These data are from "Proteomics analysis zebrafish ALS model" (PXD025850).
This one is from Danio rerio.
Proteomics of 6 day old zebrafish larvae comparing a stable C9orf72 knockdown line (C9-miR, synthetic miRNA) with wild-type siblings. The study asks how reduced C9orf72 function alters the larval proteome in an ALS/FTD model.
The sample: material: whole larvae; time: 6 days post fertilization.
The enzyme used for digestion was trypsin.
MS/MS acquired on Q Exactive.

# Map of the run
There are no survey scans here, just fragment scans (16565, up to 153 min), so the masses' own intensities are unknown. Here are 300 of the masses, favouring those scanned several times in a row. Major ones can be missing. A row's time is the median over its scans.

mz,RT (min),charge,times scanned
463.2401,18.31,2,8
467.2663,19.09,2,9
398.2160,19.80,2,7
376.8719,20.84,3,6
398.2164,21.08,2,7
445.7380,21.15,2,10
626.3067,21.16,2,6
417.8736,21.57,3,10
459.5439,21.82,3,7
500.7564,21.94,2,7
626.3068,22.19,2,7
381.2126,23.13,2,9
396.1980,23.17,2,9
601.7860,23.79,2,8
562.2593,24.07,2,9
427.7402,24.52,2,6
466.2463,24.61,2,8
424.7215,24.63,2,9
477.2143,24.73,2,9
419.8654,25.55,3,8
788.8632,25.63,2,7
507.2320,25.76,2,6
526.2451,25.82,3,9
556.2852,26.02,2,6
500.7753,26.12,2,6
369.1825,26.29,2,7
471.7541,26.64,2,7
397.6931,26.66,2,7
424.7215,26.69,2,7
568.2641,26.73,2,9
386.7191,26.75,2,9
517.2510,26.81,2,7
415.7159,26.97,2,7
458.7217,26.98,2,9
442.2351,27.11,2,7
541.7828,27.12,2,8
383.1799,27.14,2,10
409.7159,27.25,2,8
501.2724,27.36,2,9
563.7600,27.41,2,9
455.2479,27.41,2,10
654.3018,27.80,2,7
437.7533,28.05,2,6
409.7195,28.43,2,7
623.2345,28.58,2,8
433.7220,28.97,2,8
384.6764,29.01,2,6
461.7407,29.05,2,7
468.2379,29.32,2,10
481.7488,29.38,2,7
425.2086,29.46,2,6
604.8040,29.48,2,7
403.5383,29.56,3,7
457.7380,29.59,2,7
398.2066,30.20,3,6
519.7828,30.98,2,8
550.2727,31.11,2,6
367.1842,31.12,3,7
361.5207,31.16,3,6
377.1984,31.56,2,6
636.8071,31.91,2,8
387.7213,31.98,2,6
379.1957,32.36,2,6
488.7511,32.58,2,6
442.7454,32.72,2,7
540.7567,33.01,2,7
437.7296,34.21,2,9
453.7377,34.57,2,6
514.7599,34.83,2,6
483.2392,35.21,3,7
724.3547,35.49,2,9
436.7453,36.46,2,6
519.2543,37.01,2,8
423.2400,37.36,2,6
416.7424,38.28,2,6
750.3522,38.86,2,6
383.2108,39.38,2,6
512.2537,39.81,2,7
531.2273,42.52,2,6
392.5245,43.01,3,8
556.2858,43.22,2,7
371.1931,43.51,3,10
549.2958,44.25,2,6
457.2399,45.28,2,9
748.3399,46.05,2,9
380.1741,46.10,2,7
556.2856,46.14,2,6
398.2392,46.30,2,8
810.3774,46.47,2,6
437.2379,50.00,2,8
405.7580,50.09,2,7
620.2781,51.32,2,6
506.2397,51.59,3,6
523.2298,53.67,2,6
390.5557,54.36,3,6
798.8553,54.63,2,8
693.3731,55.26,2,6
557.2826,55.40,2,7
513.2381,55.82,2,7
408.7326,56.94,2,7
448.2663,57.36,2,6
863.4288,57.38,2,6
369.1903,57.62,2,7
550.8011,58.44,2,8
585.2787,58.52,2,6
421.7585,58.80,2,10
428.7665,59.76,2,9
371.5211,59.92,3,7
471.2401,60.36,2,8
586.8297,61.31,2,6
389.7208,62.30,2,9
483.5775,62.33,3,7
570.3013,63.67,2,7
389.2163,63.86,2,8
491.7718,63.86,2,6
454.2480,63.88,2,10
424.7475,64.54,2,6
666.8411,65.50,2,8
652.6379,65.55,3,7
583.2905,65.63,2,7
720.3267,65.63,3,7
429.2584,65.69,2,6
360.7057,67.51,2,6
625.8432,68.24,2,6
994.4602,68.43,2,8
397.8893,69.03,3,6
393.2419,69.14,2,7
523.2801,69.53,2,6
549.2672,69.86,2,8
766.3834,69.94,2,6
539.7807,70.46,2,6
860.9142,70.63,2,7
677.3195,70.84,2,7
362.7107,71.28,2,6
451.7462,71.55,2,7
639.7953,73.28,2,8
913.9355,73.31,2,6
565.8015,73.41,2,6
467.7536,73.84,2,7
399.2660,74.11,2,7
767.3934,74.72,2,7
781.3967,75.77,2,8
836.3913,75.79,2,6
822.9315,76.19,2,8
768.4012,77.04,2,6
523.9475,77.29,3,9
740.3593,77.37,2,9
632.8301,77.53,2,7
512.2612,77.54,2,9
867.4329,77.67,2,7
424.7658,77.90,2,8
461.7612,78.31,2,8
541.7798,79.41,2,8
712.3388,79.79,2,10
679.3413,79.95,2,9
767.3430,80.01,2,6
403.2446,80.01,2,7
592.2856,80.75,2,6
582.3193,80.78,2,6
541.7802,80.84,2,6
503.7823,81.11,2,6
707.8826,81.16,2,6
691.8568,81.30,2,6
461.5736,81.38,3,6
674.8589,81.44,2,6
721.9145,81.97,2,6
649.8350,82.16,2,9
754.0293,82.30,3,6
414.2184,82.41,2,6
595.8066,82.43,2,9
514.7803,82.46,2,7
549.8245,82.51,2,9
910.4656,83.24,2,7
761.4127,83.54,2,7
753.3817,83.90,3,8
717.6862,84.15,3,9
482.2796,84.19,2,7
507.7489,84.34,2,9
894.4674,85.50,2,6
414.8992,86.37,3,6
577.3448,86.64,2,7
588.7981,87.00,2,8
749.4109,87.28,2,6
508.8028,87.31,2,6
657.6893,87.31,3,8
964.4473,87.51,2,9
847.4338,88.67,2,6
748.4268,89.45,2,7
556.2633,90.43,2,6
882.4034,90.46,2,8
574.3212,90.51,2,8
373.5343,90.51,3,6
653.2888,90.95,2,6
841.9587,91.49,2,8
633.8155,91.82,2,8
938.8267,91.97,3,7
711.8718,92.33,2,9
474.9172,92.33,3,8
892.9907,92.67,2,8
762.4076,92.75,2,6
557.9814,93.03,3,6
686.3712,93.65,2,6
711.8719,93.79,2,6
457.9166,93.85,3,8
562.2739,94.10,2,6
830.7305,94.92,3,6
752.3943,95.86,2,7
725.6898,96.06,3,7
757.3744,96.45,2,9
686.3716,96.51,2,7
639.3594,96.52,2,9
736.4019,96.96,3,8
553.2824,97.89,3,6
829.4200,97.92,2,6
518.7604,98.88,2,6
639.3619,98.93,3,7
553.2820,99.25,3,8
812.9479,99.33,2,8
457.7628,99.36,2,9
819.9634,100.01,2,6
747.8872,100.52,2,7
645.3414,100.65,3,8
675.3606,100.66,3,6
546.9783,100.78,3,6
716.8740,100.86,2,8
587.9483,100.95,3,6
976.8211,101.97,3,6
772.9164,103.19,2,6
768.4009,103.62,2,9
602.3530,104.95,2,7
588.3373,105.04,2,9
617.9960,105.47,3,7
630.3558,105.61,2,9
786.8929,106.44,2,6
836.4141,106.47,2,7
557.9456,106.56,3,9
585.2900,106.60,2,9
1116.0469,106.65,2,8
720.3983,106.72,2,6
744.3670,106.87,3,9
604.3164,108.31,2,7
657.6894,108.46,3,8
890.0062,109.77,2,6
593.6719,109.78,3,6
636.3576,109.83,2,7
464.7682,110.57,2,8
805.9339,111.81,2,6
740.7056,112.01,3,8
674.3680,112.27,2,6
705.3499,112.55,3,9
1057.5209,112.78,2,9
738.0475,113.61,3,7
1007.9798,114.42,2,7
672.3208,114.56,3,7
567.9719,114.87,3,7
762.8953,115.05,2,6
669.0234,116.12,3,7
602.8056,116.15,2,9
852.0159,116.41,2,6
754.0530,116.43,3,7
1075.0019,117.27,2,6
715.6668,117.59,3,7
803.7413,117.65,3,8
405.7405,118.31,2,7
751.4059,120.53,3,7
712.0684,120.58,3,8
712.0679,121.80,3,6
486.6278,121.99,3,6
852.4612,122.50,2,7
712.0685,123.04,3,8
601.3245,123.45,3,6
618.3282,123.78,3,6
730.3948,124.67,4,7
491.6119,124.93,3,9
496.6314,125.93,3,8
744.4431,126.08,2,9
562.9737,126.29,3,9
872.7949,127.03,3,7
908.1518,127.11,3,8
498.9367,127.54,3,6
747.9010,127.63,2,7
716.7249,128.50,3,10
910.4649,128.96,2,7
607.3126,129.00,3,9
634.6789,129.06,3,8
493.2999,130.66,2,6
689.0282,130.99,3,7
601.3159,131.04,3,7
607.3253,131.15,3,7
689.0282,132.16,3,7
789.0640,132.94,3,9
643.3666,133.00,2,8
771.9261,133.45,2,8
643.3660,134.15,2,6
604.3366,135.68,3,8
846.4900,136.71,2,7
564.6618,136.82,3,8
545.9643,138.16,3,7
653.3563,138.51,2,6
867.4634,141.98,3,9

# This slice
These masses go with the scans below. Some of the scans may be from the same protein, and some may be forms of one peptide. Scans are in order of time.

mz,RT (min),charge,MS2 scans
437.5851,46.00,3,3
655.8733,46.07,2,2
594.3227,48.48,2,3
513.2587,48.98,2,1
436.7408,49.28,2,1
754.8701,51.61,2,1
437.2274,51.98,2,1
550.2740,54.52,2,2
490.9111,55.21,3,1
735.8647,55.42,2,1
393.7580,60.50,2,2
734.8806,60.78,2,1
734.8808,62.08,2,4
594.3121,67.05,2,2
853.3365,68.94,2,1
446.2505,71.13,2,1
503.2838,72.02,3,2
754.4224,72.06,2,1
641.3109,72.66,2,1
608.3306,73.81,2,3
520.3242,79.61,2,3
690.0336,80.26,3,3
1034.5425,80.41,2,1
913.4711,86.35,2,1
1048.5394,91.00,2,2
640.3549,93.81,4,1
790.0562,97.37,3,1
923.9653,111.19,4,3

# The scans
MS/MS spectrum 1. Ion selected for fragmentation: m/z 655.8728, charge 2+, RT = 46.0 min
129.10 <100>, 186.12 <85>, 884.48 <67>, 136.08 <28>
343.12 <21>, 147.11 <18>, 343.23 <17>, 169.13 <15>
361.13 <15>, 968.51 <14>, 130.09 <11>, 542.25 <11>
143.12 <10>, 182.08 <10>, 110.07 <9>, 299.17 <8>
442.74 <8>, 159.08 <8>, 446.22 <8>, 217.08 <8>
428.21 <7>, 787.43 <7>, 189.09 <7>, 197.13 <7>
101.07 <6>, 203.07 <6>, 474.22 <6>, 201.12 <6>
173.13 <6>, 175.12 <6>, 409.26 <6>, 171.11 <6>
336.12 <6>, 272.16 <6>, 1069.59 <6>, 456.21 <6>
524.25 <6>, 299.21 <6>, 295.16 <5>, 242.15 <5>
Ions assigned: y1+ at 147.11; y3+ at 343.23; y8+ at 787.43; y9+ at 884.48; y9++ at 442.74; b3+ at 242.15; b4+ at 299.17; b11+ at 968.51; y1-H2O+ at 129.10; y1-NH3+ at 130.09; b5-H2O+ at 409.26; a2+ at 101.07; int(IGK) at 299.21; int(PSAAT) at 428.21; int(PSAATN) at 542.25
Possible identities:
  AGIGKPSAATNPVK (prob. 0.90)
Protein: Titin isoform X1 (ttn.2, A0AC58GHF7)

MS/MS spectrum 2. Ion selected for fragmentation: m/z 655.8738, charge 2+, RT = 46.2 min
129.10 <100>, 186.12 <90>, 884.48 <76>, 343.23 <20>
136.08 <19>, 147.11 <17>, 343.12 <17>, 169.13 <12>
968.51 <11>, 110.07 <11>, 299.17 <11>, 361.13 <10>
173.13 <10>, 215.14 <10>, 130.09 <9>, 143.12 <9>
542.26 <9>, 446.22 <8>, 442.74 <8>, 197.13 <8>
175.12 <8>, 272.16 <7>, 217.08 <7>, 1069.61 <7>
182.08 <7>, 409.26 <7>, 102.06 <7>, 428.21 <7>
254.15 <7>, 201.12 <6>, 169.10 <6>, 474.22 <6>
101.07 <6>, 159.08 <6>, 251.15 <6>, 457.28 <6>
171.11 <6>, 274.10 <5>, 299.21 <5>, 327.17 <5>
Same precursor as scan 1 and at about the same time. Recurring here: scan 1's b4+, b11+, y1+, y3+, y9+ and y9++.
Ions assigned: y1+ at 147.11; y3+ at 343.23; y4+ at 457.28; y9+ at 884.48; y9++ at 442.74; y11+ at 1069.61; b4+ at 299.17; b11+ at 968.51; y1-H2O+ at 129.10; y1-NH3+ at 130.09; b5-H2O+ at 409.26; a2+ at 101.07; int(IGK) at 299.21; int(PSAA) at 327.17; int(PSAAT) at 428.21; int(PSAATN) at 542.26
Possible identities:
  AGIGKPSAATNPVK (prob. 0.90)
Protein: Titin isoform X1 (ttn.2, A0AC58GHF7)

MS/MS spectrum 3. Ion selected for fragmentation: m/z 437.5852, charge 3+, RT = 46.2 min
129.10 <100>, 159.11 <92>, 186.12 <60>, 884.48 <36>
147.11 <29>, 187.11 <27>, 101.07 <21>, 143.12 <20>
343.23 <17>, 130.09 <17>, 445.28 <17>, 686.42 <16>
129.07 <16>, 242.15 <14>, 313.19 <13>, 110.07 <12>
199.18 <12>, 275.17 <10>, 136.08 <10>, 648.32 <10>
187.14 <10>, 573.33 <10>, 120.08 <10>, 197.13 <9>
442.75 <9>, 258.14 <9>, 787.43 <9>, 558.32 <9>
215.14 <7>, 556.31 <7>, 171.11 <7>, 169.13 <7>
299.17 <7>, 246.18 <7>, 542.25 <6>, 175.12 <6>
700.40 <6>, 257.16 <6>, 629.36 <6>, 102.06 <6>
Same neutral mass as scan 2, at another charge and at about the same time. The peaks in common include scan 2's b4+, y1+, y3+, y9+ and y9++.
Ions assigned: y1+ at 147.11; y2+ at 246.18; y3+ at 343.23; y5+ at 558.32; y6+ at 629.36; y7+ at 700.40; y8+ at 787.43; y9+ at 884.48; y9++ at 442.75; b2+ at 129.07; b3+ at 242.15; b4+ at 299.17; y1-H2O+ at 129.10; y1-NH3+ at 130.09; a2+ at 101.07; int(KPS) at 313.19
Possible identities:
  AGIGKPSAATNPVK (prob. 0.99)
Protein: Titin isoform X1 (ttn.2, A0AC58GHF7)

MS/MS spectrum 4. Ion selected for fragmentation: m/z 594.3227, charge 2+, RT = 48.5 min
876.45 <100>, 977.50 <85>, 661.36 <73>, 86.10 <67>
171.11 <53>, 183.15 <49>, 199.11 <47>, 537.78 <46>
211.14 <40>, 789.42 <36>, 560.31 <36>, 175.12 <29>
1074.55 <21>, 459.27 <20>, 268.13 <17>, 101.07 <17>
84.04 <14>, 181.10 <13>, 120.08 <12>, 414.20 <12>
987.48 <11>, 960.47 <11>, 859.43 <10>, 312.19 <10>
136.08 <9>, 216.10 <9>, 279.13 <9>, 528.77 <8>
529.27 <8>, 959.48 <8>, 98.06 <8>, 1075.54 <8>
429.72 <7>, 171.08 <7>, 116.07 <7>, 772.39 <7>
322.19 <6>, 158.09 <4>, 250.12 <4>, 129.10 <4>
Ions assigned: y1+ at 175.12; y4+ at 459.27; y5+ at 560.31; y6+ at 661.36; y7+ at 789.42; y8+ at 876.45; y9+ at 977.50; y10+ at 1074.55; y10++ at 537.78; b2+ at 211.14; b3+ at 312.19; y1-NH3+ at 158.09; y7-NH3+ at 772.39; y8-NH3+ at 859.43; y8-H2O++ at 429.72; y9-H2O+ at 959.48; y9-NH3+ at 960.47; y10-H2O++ at 528.77; y10-NH3++ at 529.27; a2+ at 183.15; int(PT-CO) at 171.11; int(PT-H2O) at 181.10; int(PT) at 199.11; int(SQ) at 216.10; int(PTSQ) at 414.20; Q-NH3 immonium at 84.04; L/I immonium at 86.10; Q immonium at 101.07
Possible identities:
  LPTSQTTGNLR (prob. 0.99)
Protein: Titin isoform X1 (ttn.2, A0AC58GHF7)

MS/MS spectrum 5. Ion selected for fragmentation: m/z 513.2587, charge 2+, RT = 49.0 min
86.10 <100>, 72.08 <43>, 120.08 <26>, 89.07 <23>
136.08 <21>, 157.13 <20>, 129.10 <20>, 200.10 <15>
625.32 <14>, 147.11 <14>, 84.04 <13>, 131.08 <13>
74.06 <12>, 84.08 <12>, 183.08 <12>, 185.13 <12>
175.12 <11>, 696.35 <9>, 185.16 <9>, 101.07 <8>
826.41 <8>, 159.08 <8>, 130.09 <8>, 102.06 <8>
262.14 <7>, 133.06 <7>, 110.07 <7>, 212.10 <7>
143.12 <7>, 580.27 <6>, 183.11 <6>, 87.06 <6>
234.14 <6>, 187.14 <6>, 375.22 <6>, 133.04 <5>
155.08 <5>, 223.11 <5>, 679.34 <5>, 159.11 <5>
Ions assigned: y1+ at 147.11; y2+ at 234.14; y5+ at 580.27; y6+ at 679.34; y7+ at 826.41; b2+ at 200.10; y1-H2O+ at 129.10; y1-NH3+ at 130.09; b2-NH3+ at 183.08; V immonium at 72.08; Q-NH3 immonium at 84.04; K-NH3 immonium at 84.08; Q immonium at 101.07; F immonium at 120.08; C(cam) immonium at 133.04
Possible identities:
  AQFVC(cam)SVSK (prob. 0.99)
Protein: Titin isoform X1 (ttn.2, A0AC58GHF7)

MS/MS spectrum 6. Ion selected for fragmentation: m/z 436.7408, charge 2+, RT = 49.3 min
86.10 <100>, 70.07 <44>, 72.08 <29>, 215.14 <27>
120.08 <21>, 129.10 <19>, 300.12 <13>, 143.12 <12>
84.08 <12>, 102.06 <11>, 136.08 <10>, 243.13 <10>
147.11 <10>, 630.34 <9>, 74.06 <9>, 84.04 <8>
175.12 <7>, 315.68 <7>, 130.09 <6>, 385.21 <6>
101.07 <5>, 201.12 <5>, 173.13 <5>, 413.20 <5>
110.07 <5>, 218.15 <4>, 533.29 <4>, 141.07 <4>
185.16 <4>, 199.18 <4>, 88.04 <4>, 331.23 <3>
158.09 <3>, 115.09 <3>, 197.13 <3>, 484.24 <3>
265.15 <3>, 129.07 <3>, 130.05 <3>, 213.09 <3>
Ions assigned: y1+ at 147.11; y2+ at 218.15; y3+ at 331.23; y5+ at 533.29; y6+ at 630.34; y6++ at 315.68; b2+ at 243.13; y1-H2O+ at 129.10; y1-NH3+ at 130.09; y2-NH3+ at 201.12; a2+ at 215.14; int(PSD) at 300.12; int(PSDI) at 413.20; int(PSDIA) at 484.24; P immonium at 70.07; E-H2O immonium at 84.04; K-NH3 immonium at 84.08; L/I immonium at 86.10; D immonium at 88.04; E immonium at 102.06
Possible identities:
  LEPSDIAK (prob. 0.98)
Protein: Titin isoform X1 (ttn.2, A0AC58GHF7)

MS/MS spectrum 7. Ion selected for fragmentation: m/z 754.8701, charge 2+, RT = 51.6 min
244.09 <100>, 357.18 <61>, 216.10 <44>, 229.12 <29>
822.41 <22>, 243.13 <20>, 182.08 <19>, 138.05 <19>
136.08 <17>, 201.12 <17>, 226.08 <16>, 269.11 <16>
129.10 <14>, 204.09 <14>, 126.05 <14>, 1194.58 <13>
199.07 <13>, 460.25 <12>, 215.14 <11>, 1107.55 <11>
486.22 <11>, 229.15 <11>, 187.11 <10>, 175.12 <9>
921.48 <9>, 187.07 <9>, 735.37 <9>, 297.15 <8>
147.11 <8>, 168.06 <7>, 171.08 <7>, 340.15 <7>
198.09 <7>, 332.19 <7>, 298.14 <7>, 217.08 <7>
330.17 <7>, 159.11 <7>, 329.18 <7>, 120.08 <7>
Ions assigned: y1+ at 147.11; y3+ at 332.19; y5+ at 460.25; y7+ at 735.37; y8+ at 822.41; y9+ at 921.48; y11+ at 1107.55; y12+ at 1194.58; b2+ at 187.11; y1-H2O+ at 129.10; y2-NH3+ at 201.12; b3-H2O+ at 297.15; b3-NH3+ at 298.14; a2+ at 159.11; F immonium at 120.08
Possible identities:
  VSQSGEVSFQGANAK (prob. 0.99)
Protein: Titin isoform X1 (ttn.2, A0AC58GHF7)

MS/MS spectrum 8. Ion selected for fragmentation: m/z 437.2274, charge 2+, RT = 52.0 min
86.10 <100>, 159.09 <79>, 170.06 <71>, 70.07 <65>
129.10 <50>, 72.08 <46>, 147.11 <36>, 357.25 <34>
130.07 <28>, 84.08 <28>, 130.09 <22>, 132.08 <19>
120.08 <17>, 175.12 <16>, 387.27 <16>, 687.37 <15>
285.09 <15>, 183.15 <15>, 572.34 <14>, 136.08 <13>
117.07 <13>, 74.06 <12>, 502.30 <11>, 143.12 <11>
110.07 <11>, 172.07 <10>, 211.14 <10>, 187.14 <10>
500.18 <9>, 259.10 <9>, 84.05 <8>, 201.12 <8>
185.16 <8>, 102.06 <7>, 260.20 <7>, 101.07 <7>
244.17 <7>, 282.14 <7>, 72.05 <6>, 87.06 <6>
Ions assigned: y1+ at 147.11; y2+ at 260.20; y3+ at 357.25; y6+ at 572.34; y7+ at 687.37; y1-H2O+ at 129.10; y1-NH3+ at 130.09; int(PI-CO) at 183.15; int(PI) at 211.14; P immonium at 70.07; T immonium at 74.06; K-NH3 immonium at 84.08; L/I immonium at 86.10; W immonium at 159.09
Possible identities:
  WDGGTPIK (prob. 0.99)
Protein: Titin isoform X1 (ttn.2, A0AC58GHF7)

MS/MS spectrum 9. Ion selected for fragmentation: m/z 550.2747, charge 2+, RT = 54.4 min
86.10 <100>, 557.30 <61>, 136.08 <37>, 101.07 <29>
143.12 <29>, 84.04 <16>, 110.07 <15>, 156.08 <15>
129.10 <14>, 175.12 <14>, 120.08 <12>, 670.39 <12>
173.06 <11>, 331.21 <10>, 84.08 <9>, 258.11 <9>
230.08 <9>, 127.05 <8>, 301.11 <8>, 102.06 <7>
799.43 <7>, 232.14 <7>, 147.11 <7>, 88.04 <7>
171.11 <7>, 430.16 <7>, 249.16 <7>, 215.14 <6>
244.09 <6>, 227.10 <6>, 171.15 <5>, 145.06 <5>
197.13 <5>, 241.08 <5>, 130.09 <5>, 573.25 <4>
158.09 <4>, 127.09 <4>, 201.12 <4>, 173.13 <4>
Ions assigned: y1+ at 175.12; y2+ at 232.14; y3+ at 331.21; y5+ at 557.30; y6+ at 670.39; y7+ at 799.43; b2+ at 173.06; b3+ at 301.11; b4+ at 430.16; y1-NH3+ at 158.09; a2+ at 145.06; int(PE) at 227.10; int(DQ) at 244.09; int(QE) at 258.11; E-H2O immonium at 84.04; L/I immonium at 86.10; D immonium at 88.04; Q immonium at 101.07; E immonium at 102.06
Possible identities:
  GDQELPEVGR (prob. 0.99)
Protein: Titin isoform X1 (ttn.2, A0AC58GHF7)

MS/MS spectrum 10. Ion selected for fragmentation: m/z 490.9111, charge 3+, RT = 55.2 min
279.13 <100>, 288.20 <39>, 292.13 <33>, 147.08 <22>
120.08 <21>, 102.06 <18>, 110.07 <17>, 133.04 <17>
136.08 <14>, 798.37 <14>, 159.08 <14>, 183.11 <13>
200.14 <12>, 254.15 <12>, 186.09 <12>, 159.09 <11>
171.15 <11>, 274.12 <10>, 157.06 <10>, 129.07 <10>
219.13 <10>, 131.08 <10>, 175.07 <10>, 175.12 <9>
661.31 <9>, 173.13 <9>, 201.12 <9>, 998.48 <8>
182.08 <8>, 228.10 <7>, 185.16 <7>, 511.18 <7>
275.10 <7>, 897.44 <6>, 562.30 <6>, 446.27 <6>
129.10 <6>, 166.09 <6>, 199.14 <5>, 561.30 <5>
Ions assigned: y1+ at 175.12; y2+ at 288.20; y5+ at 661.31; y6+ at 798.37; y7+ at 897.44; y8+ at 998.48; b2+ at 175.07; b2-H2O+ at 157.06; b3-H2O+ at 228.10; a2+ at 147.08; int(HEED) at 511.18; E immonium at 102.06; H immonium at 110.07
Possible identities:
  SSANITVHEEDLR (prob. 0.99)
Protein: Titin isoform X1 (ttn.2, A0AC58GHF7)

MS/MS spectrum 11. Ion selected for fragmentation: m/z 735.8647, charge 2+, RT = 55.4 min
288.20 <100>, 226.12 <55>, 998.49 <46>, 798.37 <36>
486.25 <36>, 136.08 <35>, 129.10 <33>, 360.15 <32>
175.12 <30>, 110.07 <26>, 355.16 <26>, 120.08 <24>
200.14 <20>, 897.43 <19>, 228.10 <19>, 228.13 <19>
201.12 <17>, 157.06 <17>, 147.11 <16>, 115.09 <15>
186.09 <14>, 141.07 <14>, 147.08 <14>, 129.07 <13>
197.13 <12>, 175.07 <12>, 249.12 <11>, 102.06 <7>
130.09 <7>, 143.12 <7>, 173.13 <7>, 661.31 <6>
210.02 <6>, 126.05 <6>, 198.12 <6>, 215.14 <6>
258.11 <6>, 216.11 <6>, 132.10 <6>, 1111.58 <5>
The same neutral mass as scan 10, at another charge and at about the same time. Shared peaks include scan 10's b2+, y1+, y2+, y5+, y6+, y7+ and y8+.
Ions assigned: y1+ at 175.12; y2+ at 288.20; y5+ at 661.31; y6+ at 798.37; y7+ at 897.43; y8+ at 998.49; y9+ at 1111.58; b2+ at 175.07; b4+ at 360.15; b2-H2O+ at 157.06; b3-H2O+ at 228.10; a2+ at 147.08; int(TV-CO) at 173.13; int(AN) at 186.09; int(IT-H2O) at 197.13; int(NI-CO) at 200.14; int(TV) at 201.12; int(IT) at 215.14; int(NI) at 228.13; E immonium at 102.06; H immonium at 110.07
Possible identities:
  SSANITVHEEDLR (prob. 0.99)
Protein: Titin isoform X1 (ttn.2, A0AC58GHF7)

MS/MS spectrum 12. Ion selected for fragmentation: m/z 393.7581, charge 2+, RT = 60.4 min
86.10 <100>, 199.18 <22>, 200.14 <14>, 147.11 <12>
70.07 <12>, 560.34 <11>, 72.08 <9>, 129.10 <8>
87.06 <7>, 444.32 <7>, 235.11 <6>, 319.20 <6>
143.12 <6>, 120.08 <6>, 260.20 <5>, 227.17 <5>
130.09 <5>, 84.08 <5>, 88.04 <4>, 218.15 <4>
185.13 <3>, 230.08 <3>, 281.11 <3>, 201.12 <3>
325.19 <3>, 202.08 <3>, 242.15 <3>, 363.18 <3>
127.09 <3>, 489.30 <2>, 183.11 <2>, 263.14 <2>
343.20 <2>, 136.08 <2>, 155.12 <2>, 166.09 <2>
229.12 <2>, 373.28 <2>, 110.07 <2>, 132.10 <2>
Ions assigned: y1+ at 147.11; y2+ at 218.15; y3+ at 319.20; y5+ at 489.30; y6+ at 560.34; b2+ at 227.17; y1-H2O+ at 129.10; y1-NH3+ at 130.09; y2-H2O+ at 200.14; y2-NH3+ at 201.12; a2+ at 199.18; int(LA) at 185.13; int(LAG) at 242.15; int(AGLT) at 343.20; K-NH3 immonium at 84.08; L/I immonium at 86.10
Possible identities:
  LLAGLTAK (prob. 0.98)
Protein: Titin isoform X1 (ttn.2, A0AC58GHF7)

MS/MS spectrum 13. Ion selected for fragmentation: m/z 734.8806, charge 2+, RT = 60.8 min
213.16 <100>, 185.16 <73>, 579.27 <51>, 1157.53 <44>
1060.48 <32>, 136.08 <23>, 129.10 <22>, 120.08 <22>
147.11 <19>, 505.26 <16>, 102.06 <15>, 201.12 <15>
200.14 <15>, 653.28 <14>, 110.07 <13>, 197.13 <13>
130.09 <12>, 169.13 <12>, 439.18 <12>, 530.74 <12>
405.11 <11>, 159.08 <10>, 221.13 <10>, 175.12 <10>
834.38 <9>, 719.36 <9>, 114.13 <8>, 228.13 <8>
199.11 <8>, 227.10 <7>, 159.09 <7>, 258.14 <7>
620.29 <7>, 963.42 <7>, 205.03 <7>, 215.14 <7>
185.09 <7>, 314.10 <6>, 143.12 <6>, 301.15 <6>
Ions assigned: y1+ at 147.11; y4+ at 505.26; y5+ at 620.29; y6+ at 719.36; y7+ at 834.38; y8+ at 963.42; y9+ at 1060.48; y9++ at 530.74; y10+ at 1157.53; y10++ at 579.27; b2+ at 213.16; y1-H2O+ at 129.10; y1-NH3+ at 130.09; y2-H2O+ at 258.14; a2+ at 185.16; int(VP-CO) at 169.13; int(VP) at 197.13; int(PE-CO) at 199.11; int(PE) at 227.10; int(PPED) at 439.18; int(PPEDVD) at 653.28; E immonium at 102.06
Possible identities:
  IVVPPEDVDTQEK (prob. 0.99)
Protein: Titin isoform X1 (ttn.2, A0AC58GHF7)

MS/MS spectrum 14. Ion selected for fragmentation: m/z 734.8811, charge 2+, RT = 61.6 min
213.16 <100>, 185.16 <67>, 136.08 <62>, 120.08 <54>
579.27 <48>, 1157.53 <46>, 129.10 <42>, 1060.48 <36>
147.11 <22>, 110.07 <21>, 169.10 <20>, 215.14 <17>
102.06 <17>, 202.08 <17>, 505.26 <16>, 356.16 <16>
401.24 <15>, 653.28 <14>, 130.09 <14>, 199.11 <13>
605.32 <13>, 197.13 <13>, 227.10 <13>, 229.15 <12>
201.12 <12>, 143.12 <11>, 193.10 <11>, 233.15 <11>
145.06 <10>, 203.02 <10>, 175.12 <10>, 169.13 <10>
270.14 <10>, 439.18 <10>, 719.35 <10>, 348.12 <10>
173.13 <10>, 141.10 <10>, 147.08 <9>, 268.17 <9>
The same precursor as scan 13. Shared peaks include that scan's b2+, y1+, y4+, y6+, y9+, y10+ and y10++.
Ions assigned: y1+ at 147.11; y4+ at 505.26; y6+ at 719.35; y9+ at 1060.48; y10+ at 1157.53; y10++ at 579.27; b2+ at 213.16; y1-H2O+ at 129.10; y1-NH3+ at 130.09; a2+ at 185.16; int(VP-CO) at 169.13; int(VP) at 197.13; int(PE-CO) at 199.11; int(PE) at 227.10; int(PPED) at 439.18; int(PPEDVD) at 653.28; E immonium at 102.06
Possible identities:
  IVVPPEDVDTQEK (prob. 0.99)
Protein: Titin isoform X1 (ttn.2, A0AC58GHF7)

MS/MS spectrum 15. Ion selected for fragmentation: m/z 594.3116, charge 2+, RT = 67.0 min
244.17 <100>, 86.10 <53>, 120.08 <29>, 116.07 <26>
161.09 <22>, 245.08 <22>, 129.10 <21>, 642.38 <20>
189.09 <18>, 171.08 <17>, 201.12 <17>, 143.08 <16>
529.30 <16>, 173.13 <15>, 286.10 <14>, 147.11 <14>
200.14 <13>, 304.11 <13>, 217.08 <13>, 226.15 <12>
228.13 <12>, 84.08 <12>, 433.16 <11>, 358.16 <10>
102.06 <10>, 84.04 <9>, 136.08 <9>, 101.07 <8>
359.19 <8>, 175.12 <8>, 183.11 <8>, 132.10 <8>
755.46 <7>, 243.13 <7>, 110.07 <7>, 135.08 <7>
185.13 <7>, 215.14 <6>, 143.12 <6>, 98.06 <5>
Ions assigned: y1+ at 147.11; y2+ at 244.17; y3+ at 359.19; y5+ at 529.30; y6+ at 642.38; y7+ at 755.46; b2+ at 189.09; b3+ at 304.11; b4+ at 433.16; y1-H2O+ at 129.10; y2-H2O+ at 226.15; b2-H2O+ at 171.08; b3-H2O+ at 286.10; a2+ at 161.09; int(LA) at 185.13; int(EI-CO) at 215.14; int(TD) at 217.08; int(EI) at 243.13; int(DE) at 245.08; int(DEI) at 358.16; E-H2O immonium at 84.04; K-NH3 immonium at 84.08; L/I immonium at 86.10; E immonium at 102.06
Possible identities:
  STDEILAVDPK (prob. 0.99)
Protein: Titin isoform X1 (ttn.2, A0AC58GHF7)

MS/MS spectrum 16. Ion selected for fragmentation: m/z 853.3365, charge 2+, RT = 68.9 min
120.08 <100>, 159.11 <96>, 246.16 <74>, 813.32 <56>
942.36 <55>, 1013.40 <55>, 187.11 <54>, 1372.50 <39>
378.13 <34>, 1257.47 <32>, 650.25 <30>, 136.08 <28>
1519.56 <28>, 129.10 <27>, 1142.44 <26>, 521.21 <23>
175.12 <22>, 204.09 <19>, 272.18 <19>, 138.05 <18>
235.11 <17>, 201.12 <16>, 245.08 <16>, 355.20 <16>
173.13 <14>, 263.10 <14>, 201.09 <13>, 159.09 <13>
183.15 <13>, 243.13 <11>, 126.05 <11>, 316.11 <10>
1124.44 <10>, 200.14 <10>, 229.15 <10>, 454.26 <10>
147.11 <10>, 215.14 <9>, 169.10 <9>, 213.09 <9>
Ions assigned: y1+ at 175.12; y2+ at 246.16; y4+ at 521.21; y5+ at 650.25; y6+ at 813.32; y7+ at 942.36; y8+ at 1013.40; y9+ at 1142.44; y10+ at 1257.47; y11+ at 1372.50; y12+ at 1519.56; b2+ at 187.11; y9-H2O+ at 1124.44; b2-H2O+ at 169.10; a2+ at 159.11; int(EA) at 201.09; int(FD-CO) at 235.11; int(DE) at 245.08; int(FD) at 263.10; int(DEA) at 316.11; int(FDD) at 378.13; F immonium at 120.08; Y immonium at 136.08
Possible identities:
  SVFDDEAEYEC(cam)DAR (prob. 0.99)
Protein: Titin isoform X1 (ttn.2, A0AC58GHF7)

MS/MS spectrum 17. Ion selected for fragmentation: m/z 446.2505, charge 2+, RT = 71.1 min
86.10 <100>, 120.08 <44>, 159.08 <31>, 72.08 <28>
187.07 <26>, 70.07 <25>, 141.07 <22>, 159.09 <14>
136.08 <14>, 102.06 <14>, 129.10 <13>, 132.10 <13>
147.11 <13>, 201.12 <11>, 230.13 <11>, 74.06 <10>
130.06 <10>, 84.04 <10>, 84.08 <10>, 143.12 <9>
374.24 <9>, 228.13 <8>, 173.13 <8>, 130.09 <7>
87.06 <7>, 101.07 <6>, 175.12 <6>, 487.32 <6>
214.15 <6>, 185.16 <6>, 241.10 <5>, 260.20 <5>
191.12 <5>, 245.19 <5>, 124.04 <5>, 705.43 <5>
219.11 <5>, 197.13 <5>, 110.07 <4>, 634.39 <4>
Ions assigned: y1+ at 147.11; y2+ at 260.20; y3+ at 374.24; y4+ at 487.32; y5+ at 634.39; y6+ at 705.43; b2+ at 187.07; y1-H2O+ at 129.10; y1-NH3+ at 130.09; a2+ at 159.08; int(AF-CO) at 191.12; int(AF) at 219.11; int(IN) at 228.13; E-H2O immonium at 84.04; K-NH3 immonium at 84.08; L/I immonium at 86.10; N immonium at 87.06; E immonium at 102.06; F immonium at 120.08
Possible identities:
  GEAFINLK (prob. 0.99)
Protein: Titin isoform X1 (ttn.2, A0AC58GHF7)

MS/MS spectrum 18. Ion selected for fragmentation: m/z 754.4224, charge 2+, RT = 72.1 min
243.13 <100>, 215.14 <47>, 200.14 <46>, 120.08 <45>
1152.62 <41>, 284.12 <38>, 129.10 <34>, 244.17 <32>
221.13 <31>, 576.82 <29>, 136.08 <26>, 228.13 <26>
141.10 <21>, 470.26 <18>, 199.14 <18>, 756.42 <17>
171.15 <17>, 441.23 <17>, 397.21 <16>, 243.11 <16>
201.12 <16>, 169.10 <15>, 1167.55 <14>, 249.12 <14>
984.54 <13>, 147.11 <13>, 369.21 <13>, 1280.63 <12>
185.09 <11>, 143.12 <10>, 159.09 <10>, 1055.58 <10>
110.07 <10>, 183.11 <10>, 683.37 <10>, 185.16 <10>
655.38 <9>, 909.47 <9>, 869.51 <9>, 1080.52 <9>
Ions assigned: y1+ at 147.11; y2+ at 244.17; y4+ at 470.26; y6+ at 655.38; y7+ at 756.42; y8+ at 869.51; y9+ at 984.54; y10+ at 1055.58; y11+ at 1152.62; y11++ at 576.82; b2+ at 243.13; y1-H2O+ at 129.10; a2+ at 215.14; int(PAD) at 284.12; int(LPAD) at 397.21
Possible identities:
  IELPADITGKPEPK (prob. 0.99)
Protein: Titin isoform X1 (ttn.2, A0AC58GHF7)

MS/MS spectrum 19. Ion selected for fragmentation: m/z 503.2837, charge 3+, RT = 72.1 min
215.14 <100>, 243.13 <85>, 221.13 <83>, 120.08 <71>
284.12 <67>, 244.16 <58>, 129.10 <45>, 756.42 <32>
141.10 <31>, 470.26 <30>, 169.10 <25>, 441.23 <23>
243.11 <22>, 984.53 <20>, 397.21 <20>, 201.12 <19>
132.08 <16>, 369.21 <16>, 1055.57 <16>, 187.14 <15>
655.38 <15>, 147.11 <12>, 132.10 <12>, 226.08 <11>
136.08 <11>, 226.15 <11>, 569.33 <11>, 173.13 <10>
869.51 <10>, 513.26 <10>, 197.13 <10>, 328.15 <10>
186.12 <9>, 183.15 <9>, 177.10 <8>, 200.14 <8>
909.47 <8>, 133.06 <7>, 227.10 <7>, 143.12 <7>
The same neutral mass as scan 18, at another charge and at about the same time. The peaks in common include scan 18's y1+, y2+, y4+, y6+, y7+, y8+, y9+ and y10+.
Ions assigned: y1+ at 147.11; y2+ at 244.16; y4+ at 470.26; y6+ at 655.38; y7+ at 756.42; y8+ at 869.51; y9+ at 984.53; y10+ at 1055.57; b2+ at 243.13; y1-H2O+ at 129.10; y2-H2O+ at 226.15; a2+ at 215.14; int(PAD) at 284.12; int(LPAD) at 397.21
Possible identities:
  IELPADITGKPEPK (prob. 0.99)
Protein: Titin isoform X1 (ttn.2, A0AC58GHF7)

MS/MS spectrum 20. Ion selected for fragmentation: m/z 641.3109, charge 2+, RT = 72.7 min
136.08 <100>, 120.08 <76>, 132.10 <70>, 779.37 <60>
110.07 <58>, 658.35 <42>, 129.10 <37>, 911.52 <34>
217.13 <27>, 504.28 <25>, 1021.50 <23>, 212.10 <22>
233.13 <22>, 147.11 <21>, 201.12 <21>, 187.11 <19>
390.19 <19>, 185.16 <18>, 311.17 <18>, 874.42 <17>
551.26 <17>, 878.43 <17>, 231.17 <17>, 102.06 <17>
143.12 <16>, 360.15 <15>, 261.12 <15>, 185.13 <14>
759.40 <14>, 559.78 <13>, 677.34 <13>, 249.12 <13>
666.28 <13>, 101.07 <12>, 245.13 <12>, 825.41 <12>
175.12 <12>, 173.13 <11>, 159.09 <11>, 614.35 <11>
Ions assigned: y1+ at 147.11; y4+ at 504.28; y6+ at 658.35; y7+ at 759.40; y8+ at 874.42; y9+ at 1021.50; y10++ at 559.78; b2+ at 261.12; y1-H2O+ at 129.10; a2+ at 233.13; int(PF-CO) at 217.13; int(PF) at 245.13; int(PFD) at 360.15; F immonium at 120.08; Y immonium at 136.08
Possible identities:
  YPFDTPGPPYK (prob. 0.99)
Protein: Titin isoform X1 (ttn.2, A0AC58GHF7)

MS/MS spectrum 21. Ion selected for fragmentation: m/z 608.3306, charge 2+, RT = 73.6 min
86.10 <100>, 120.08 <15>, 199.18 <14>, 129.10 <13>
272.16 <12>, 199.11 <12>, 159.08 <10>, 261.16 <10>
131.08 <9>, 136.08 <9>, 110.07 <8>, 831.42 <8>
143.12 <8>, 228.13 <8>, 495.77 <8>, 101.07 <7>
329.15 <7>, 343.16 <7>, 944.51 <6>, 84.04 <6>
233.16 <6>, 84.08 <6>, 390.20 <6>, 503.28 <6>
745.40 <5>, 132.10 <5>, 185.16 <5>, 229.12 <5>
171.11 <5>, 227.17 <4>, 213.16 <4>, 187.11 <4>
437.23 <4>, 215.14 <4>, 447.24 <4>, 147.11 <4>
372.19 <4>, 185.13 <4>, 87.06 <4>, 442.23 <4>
Ions assigned: y1+ at 147.11; y2+ at 261.16; y3+ at 390.20; y4+ at 503.28; y7+ at 831.42; y8+ at 944.51; b2+ at 159.08; b3+ at 272.16; y1-H2O+ at 129.10; y3-H2O+ at 372.19; a2+ at 131.08; int(AI) at 185.13; int(VI-CO) at 185.16; int(II-CO) at 199.18; int(VI) at 213.16; int(II) at 227.17; int(IN) at 228.13; int(NDV) at 329.15; int(IND) at 343.16; int(INDV) at 442.23; E-H2O immonium at 84.04; K-NH3 immonium at 84.08; L/I immonium at 86.10; N immonium at 87.06
Possible identities:
  SAIINDVIENK (prob. 0.99)
Protein: Titin isoform X1 (ttn.2, A0AC58GHF7)

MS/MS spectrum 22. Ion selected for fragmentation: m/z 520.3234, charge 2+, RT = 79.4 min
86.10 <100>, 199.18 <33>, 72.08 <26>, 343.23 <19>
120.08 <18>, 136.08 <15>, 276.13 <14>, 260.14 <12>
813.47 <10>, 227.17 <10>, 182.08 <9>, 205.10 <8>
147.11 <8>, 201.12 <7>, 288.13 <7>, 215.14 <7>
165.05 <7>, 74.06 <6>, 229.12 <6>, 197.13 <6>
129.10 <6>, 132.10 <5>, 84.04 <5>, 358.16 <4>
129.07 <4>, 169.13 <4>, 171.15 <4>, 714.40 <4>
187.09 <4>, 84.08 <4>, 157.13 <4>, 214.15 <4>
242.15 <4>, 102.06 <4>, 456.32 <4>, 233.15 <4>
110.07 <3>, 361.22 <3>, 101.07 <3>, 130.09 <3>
Ions assigned: y1+ at 147.11; y3+ at 343.23; y4+ at 456.32; y6+ at 714.40; y7+ at 813.47; b2+ at 227.17; y1-H2O+ at 129.10; y1-NH3+ at 130.09; a2+ at 199.18; int(PV-CO) at 169.13; int(PV) at 197.13; int(VE-CO) at 201.12; int(VE) at 229.12; int(VEE) at 358.16; V immonium at 72.08; E-H2O immonium at 84.04; K-NH3 immonium at 84.08; L/I immonium at 86.10; E immonium at 102.06
Possible identities:
  LIVEELPVK (prob. 0.99)
Protein: Titin isoform X1 (ttn.2, A0AC58GHF7)

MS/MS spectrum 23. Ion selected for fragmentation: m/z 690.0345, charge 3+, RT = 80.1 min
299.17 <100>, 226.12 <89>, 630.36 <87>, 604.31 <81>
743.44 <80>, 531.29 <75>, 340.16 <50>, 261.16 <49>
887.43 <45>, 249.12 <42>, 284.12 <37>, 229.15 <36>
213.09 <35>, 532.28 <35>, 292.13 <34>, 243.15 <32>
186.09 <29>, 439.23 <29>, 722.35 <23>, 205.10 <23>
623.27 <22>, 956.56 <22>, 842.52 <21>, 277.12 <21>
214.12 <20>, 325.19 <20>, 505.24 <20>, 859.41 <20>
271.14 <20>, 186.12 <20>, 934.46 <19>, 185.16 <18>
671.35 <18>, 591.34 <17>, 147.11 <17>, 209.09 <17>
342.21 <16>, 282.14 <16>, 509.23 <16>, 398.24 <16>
Ions assigned: y1+ at 147.11; y2+ at 261.16; y5+ at 531.29; y6+ at 630.36; y7+ at 743.44; y8+ at 842.52; y9+ at 956.56; y11++ at 591.34; b2+ at 243.15; b4+ at 505.24; b5+ at 604.31; b8+ at 887.43; y3-H2O+ at 342.21; b2-NH3+ at 226.12; int(NV-CO) at 186.12; int(PD) at 213.09; int(NV) at 214.12; int(VGN) at 271.14; int(PDA) at 284.12; int(PQN) at 340.16; int(PQNV) at 439.23; int(PDAPQ) at 509.23; int(PDAPQN) at 623.27
Possible identities:
  NKFDVPDAPQNVIVGNVNK (prob. 0.99)
Protein: Titin isoform X1 (ttn.2, A0AC58GHF7)

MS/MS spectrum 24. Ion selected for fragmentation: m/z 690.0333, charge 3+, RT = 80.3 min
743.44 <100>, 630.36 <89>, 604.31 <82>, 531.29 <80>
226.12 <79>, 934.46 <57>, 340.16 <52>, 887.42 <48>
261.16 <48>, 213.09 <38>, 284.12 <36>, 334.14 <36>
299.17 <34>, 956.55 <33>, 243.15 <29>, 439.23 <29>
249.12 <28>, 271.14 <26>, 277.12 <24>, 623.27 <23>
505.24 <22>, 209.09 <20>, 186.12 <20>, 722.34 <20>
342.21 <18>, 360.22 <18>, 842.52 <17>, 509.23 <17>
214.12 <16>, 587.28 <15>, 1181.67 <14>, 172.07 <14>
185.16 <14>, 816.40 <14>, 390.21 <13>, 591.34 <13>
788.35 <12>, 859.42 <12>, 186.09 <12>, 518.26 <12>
Same precursor as scan 23 and at about the same time. The peaks in common include that scan's b5+, b8+, y2+, y5+, y6+, y7+, y9+ and y11++.
Ions assigned: y2+ at 261.16; y3+ at 360.22; y5+ at 531.29; y6+ at 630.36; y7+ at 743.44; y9+ at 956.55; y11+ at 1181.67; y11++ at 591.34; b2+ at 243.15; b3+ at 390.21; b4+ at 505.24; b5+ at 604.31; b8+ at 887.42; y3-H2O+ at 342.21; b2-NH3+ at 226.12; b5-NH3+ at 587.28; int(GN) at 172.07; int(NV-CO) at 186.12; int(PD) at 213.09; int(NV) at 214.12; int(VGN) at 271.14; int(PDA) at 284.12; int(PQN) at 340.16; int(PQNV) at 439.23; int(PDAPQ) at 509.23; int(PDAPQN) at 623.27
Possible identities:
  NKFDVPDAPQNVIVGNVNK (prob. 0.99)
Protein: Titin isoform X1 (ttn.2, A0AC58GHF7)

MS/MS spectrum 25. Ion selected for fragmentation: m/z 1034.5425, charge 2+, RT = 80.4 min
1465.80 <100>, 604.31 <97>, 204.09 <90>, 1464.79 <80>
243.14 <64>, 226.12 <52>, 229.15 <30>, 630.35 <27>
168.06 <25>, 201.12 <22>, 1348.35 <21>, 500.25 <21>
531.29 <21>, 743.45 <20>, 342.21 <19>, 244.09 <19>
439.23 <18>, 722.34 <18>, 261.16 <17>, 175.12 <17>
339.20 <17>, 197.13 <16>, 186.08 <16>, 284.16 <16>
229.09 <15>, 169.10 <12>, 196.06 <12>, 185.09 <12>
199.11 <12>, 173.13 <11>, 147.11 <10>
The same neutral mass as scan 24, in a different charge state and at about the same time. Recurring here: scan 24's b2+, b5+, y2+, y5+, y6+ and y7+.
Ions assigned: y1+ at 147.11; y2+ at 261.16; y5+ at 531.29; y6+ at 630.35; y7+ at 743.45; y14+ at 1464.79; b2+ at 243.14; b5+ at 604.31; b2-NH3+ at 226.12; int(AP) at 169.10; int(VP) at 197.13; y14+ iso1 at 1465.80
Possible identities:
  NKFDVPDAPQNVIVGNVNK (prob. 0.90)
Protein: Titin isoform X1 (ttn.2, A0AC58GHF7)

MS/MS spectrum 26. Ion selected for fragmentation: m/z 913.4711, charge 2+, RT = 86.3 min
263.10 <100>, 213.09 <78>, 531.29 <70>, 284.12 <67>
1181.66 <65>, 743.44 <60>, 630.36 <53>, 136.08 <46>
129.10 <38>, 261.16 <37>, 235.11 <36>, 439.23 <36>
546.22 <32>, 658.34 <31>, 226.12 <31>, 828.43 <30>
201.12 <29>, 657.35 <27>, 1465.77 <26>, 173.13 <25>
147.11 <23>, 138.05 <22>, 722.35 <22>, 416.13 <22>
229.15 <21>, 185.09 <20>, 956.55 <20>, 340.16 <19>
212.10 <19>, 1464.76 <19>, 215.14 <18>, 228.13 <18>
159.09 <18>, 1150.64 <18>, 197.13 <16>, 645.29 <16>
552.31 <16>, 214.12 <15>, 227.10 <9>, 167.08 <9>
Compared with scan 25, the neutral mass is about 242.14 Da lighter. Shared peaks include that scan's y1+, y2+, y5+, y6+, y7+ and y14+.
Ions assigned: y1+ at 147.11; y2+ at 261.16; y5+ at 531.29; y6+ at 630.36; y7+ at 743.44; y9+ at 956.55; y11+ at 1181.66; y14+ at 1464.76; b2+ at 263.10; b6+ at 645.29; y1-H2O+ at 129.10; a2+ at 235.11; int(PDA) at 284.12; int(PQN) at 340.16; int(PQNV) at 439.23; int(PQNVI) at 552.31; y14+ iso1 at 1465.77
Possible identities:
  FDVPDAPQNVIVGNVNK (prob. 0.90)
Protein: Titin isoform X1 (ttn.2, A0AC58GHF7)

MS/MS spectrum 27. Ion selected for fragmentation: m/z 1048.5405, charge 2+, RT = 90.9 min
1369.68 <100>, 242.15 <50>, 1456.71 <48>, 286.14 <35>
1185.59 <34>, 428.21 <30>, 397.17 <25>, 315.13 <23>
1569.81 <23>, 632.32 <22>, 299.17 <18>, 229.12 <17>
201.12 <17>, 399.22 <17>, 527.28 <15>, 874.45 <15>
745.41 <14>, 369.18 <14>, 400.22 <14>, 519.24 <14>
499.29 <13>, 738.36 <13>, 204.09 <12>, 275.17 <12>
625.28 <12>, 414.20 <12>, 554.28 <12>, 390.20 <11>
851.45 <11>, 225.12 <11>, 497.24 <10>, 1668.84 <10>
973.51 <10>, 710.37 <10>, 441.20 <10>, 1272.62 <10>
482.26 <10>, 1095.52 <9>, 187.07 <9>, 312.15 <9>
Ions assigned: y3+ at 275.17; y4+ at 390.20; y5+ at 519.24; y6+ at 632.32; y7+ at 745.41; y8+ at 874.45; y9+ at 973.51; y11+ at 1185.59; y12+ at 1272.62; y13+ at 1369.68; y14+ at 1456.71; y15+ at 1569.81; b2+ at 242.15; b3+ at 299.17; b4+ at 428.21; b5+ at 527.28; y2-NH3+ at 201.12; b2-NH3+ at 225.12; b7-NH3+ at 710.37; a4+ at 400.22; a5+ at 499.29; int(GE) at 187.07; int(EV) at 229.12; int(GEV) at 286.14; int(PDV) at 312.15; int(QGE) at 315.13; int(SPSP) at 369.18; int(PSPD) at 397.17; int(GEVL) at 399.22; int(QGEV) at 414.20; int(PDVE) at 441.20; int(PDVEI) at 554.28; int(PSPDVE) at 625.28
Possible identities:
  LQGEVLSPSPDVEIIEDGAK (prob. 0.99)
Protein: Titin isoform X1 (ttn.2, A0AC58GHF7)

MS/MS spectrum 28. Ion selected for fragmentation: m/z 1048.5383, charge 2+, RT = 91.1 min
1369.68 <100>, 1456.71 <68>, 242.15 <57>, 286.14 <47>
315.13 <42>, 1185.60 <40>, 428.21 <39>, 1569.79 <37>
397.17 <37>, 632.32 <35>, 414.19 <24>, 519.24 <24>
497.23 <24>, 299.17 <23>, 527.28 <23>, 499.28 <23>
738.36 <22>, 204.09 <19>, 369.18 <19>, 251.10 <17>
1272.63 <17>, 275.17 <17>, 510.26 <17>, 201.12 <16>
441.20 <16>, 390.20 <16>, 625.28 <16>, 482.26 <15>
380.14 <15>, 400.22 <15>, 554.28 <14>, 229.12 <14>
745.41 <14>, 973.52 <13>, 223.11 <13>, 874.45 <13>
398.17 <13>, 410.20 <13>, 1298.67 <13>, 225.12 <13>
The same precursor as scan 27 and at about the same time. The peaks in common include scan 27's y7+, y8+, y9+, y11+, y12+, y13+, y14+ and y15+.
Ions assigned: y3+ at 275.17; y4+ at 390.20; y5+ at 519.24; y6+ at 632.32; y7+ at 745.41; y8+ at 874.45; y9+ at 973.52; y11+ at 1185.60; y12+ at 1272.63; y13+ at 1369.68; y14+ at 1456.71; y15+ at 1569.79; b2+ at 242.15; b3+ at 299.17; b4+ at 428.21; b5+ at 527.28; y2-NH3+ at 201.12; b2-NH3+ at 225.12; b4-H2O+ at 410.20; b5-NH3+ at 510.26; a4+ at 400.22; a5+ at 499.28; int(EV) at 229.12; int(GEV) at 286.14; int(QGE) at 315.13; int(SPSP) at 369.18; int(PSPD) at 397.17; int(PDVE) at 441.20; int(PDVEI) at 554.28; int(PSPDVE) at 625.28
Possible identities:
  LQGEVLSPSPDVEIIEDGAK (prob. 0.99)
Protein: Titin isoform X1 (ttn.2, A0AC58GHF7)

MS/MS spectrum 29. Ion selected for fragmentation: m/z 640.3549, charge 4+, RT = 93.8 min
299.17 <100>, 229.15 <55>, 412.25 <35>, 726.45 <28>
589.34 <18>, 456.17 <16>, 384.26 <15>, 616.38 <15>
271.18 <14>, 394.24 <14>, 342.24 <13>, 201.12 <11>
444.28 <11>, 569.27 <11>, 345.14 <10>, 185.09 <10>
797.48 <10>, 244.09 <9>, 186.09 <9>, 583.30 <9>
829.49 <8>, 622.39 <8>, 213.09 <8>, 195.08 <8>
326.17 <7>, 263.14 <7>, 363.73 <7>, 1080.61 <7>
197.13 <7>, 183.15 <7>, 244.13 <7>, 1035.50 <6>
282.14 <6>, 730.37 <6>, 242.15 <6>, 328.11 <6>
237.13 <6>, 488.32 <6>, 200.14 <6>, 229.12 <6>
Ions assigned: y4+ at 444.28; y7+ at 726.45; y7++ at 363.73; y8+ at 797.48; y10+ at 1080.61; y11++ at 589.34; y2-NH3+ at 229.15; b2-H2O+ at 213.09; b3-H2O+ at 328.11; b4-H2O+ at 456.17; int(DPI) at 326.17; int(TDQ) at 345.14
Possible identities:
  ETDQILIKDPIDPPWAPGKPTVK (prob. 0.60)
  anything else (prob. 0.40)
Protein: Titin isoform X1 (ttn.2, A0AC58GHF7), if the peptide is right

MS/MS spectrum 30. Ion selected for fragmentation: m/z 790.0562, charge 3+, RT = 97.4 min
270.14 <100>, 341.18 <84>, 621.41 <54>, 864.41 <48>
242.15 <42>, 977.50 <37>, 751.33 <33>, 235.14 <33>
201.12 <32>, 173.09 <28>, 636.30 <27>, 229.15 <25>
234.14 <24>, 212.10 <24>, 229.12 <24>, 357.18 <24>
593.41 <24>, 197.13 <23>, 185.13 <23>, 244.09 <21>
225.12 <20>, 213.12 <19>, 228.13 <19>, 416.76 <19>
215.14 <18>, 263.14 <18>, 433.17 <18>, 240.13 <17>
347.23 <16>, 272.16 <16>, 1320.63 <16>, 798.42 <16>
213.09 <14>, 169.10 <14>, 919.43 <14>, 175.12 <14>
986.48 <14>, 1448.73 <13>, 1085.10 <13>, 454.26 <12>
Ions assigned: y2+ at 234.14; y3+ at 347.23; y5+ at 636.30; y6+ at 751.33; y7+ at 864.41; y8+ at 977.50; y11+ at 1320.63; y12+ at 1448.73; b2+ at 242.15; b3+ at 357.18; b2-NH3+ at 225.12; int(TAV) at 272.16
Possible identities:
  LQDYTAVEKDEVILDC(cam)ELSK (prob. 0.99)
Protein: Titin isoform X1 (ttn.2, A0AC58GHF7)

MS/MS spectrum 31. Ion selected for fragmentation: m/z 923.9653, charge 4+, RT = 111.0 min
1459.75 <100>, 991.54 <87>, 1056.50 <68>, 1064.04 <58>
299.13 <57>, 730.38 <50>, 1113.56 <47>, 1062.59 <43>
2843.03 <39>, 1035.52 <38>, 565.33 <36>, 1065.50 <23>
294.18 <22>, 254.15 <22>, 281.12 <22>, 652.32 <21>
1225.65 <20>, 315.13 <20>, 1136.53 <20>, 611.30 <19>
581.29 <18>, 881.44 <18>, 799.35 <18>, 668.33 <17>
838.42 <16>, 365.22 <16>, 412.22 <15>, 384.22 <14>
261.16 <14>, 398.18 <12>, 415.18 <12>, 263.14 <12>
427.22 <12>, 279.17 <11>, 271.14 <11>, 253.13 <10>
Ions assigned: y2+ at 294.18; y3+ at 365.22; y5+ at 565.33; y9+ at 991.54; y10+ at 1062.59; y11+ at 1225.65; y13+ at 1459.75; y13++ at 730.38; y19++ at 1035.52; y20++ at 1064.04; y21++ at 1113.56; b11+ at 1056.50; b6-NH3+ at 581.29; b7-NH3+ at 652.32; b12-NH3+ at 1136.53; int(VGP) at 254.15; int(PSN-H2O) at 281.12; int(PSN) at 299.13; int(AEN) at 315.13; int(NIVG) at 384.22; int(PHY) at 398.18; int(PSNI) at 412.22; int(LADD) at 415.18; int(PVLADD) at 611.30
Possible identities:
  VIAENAAGQSDPSNIVGPVLADDPHYAPTLDLSAFK (prob. 0.90)
Protein: Titin isoform X1 (ttn.2, A0AC58GHF7)

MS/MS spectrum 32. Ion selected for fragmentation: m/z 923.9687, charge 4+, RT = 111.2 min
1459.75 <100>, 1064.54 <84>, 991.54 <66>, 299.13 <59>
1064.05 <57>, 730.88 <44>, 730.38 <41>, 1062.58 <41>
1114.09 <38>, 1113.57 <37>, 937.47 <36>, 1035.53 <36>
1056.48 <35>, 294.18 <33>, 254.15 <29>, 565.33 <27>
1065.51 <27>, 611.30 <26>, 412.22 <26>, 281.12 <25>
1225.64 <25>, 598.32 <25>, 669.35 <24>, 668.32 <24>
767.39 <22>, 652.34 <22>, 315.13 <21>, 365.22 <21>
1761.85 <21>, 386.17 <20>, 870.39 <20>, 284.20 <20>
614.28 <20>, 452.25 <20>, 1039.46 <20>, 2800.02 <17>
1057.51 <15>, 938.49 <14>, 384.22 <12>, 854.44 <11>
Same precursor as scan 31 and at about the same time. Shared peaks include scan 31's y9+, y10+, y11+, y13+, y13++, y19++, y20++ and y21++.
Ions assigned: y2+ at 294.18; y3+ at 365.22; y4+ at 452.25; y5+ at 565.33; y9+ at 991.54; y10+ at 1062.58; y11+ at 1225.64; y13+ at 1459.75; y13++ at 730.38; y17++ at 937.47; y19++ at 1035.53; y20++ at 1064.05; y21++ at 1113.57; b3+ at 284.20; b6+ at 598.32; b7+ at 669.35; b9+ at 854.44; b11+ at 1056.48; b7-NH3+ at 652.34; b11-NH3+ at 1039.46; int(VGP) at 254.15; int(PSN-H2O) at 281.12; int(PSN) at 299.13; int(AEN) at 315.13; int(NIVG) at 384.22; int(AENA) at 386.17; int(PSNI) at 412.22; int(PVLADD) at 611.30; y20++ iso1 at 1064.54
Possible identities:
  VIAENAAGQSDPSNIVGPVLADDPHYAPTLDLSAFK (prob. 0.90)
Protein: Titin isoform X1 (ttn.2, A0AC58GHF7)

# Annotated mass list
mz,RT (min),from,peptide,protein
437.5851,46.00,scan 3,AGIGKPSAATNPVK,ttn.2
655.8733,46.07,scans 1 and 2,AGIGKPSAATNPVK,ttn.2
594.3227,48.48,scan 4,LPTSQTTGNLR,ttn.2
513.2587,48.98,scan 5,AQFVC(cam)SVSK,ttn.2
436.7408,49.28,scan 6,LEPSDIAK,ttn.2
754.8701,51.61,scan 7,VSQSGEVSFQGANAK,ttn.2
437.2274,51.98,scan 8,WDGGTPIK,ttn.2
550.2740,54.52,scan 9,GDQELPEVGR,ttn.2
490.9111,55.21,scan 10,SSANITVHEEDLR,ttn.2
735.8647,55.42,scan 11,SSANITVHEEDLR,ttn.2
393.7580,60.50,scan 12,LLAGLTAK,ttn.2
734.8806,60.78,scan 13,IVVPPEDVDTQEK,ttn.2
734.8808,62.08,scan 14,IVVPPEDVDTQEK,ttn.2
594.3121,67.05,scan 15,STDEILAVDPK,ttn.2
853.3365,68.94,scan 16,SVFDDEAEYEC(cam)DAR,ttn.2
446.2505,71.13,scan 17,GEAFINLK,ttn.2
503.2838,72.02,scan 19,IELPADITGKPEPK,ttn.2
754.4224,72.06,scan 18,IELPADITGKPEPK,ttn.2
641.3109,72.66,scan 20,YPFDTPGPPYK,ttn.2
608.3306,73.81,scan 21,SAIINDVIENK,ttn.2
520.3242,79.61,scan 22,LIVEELPVK,ttn.2
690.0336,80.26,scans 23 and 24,NKFDVPDAPQNVIVGNVNK,ttn.2
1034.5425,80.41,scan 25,NKFDVPDAPQNVIVGNVNK,ttn.2
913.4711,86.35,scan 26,FDVPDAPQNVIVGNVNK,ttn.2
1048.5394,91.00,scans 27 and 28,LQGEVLSPSPDVEIIEDGAK,ttn.2
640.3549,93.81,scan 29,ETDQILIKDPIDPPWAPGKPTVK (uncertain),"ttn.2, if the peptide is right"
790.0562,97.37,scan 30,LQDYTAVEKDEVILDC(cam)ELSK,ttn.2
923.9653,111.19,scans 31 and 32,VIAENAAGQSDPSNIVGPVLADDPHYAPTLDLSAFK,ttn.2

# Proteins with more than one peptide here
- Scans 1, 2, 3, 4, 5, 6, 7, 8, 9, 10, 11, 12, 13, 14, 15, 16, 17, 18, 19, 20, 21, 22, 23, 24, 25, 26, 27, 28, 30, 31 and 32: 22 peptides of Titin isoform X1 (ttn.2, A0AC58GHF7). These scans cover residues 9846-9854, 10308-10327, 10424-10443, 10453-10467, 11074-11087, 11137-11146, 11175-11185, 11208-11216, 11362-11387, 11717-11724, 11824-11842, 11887-11897, 11909-11922, 12004-12039, 12251-12258, 12313-12323, 12334-12341, 12346-12359 and 12516-12534 of its 31820 residues. Scan 29 may belong here too.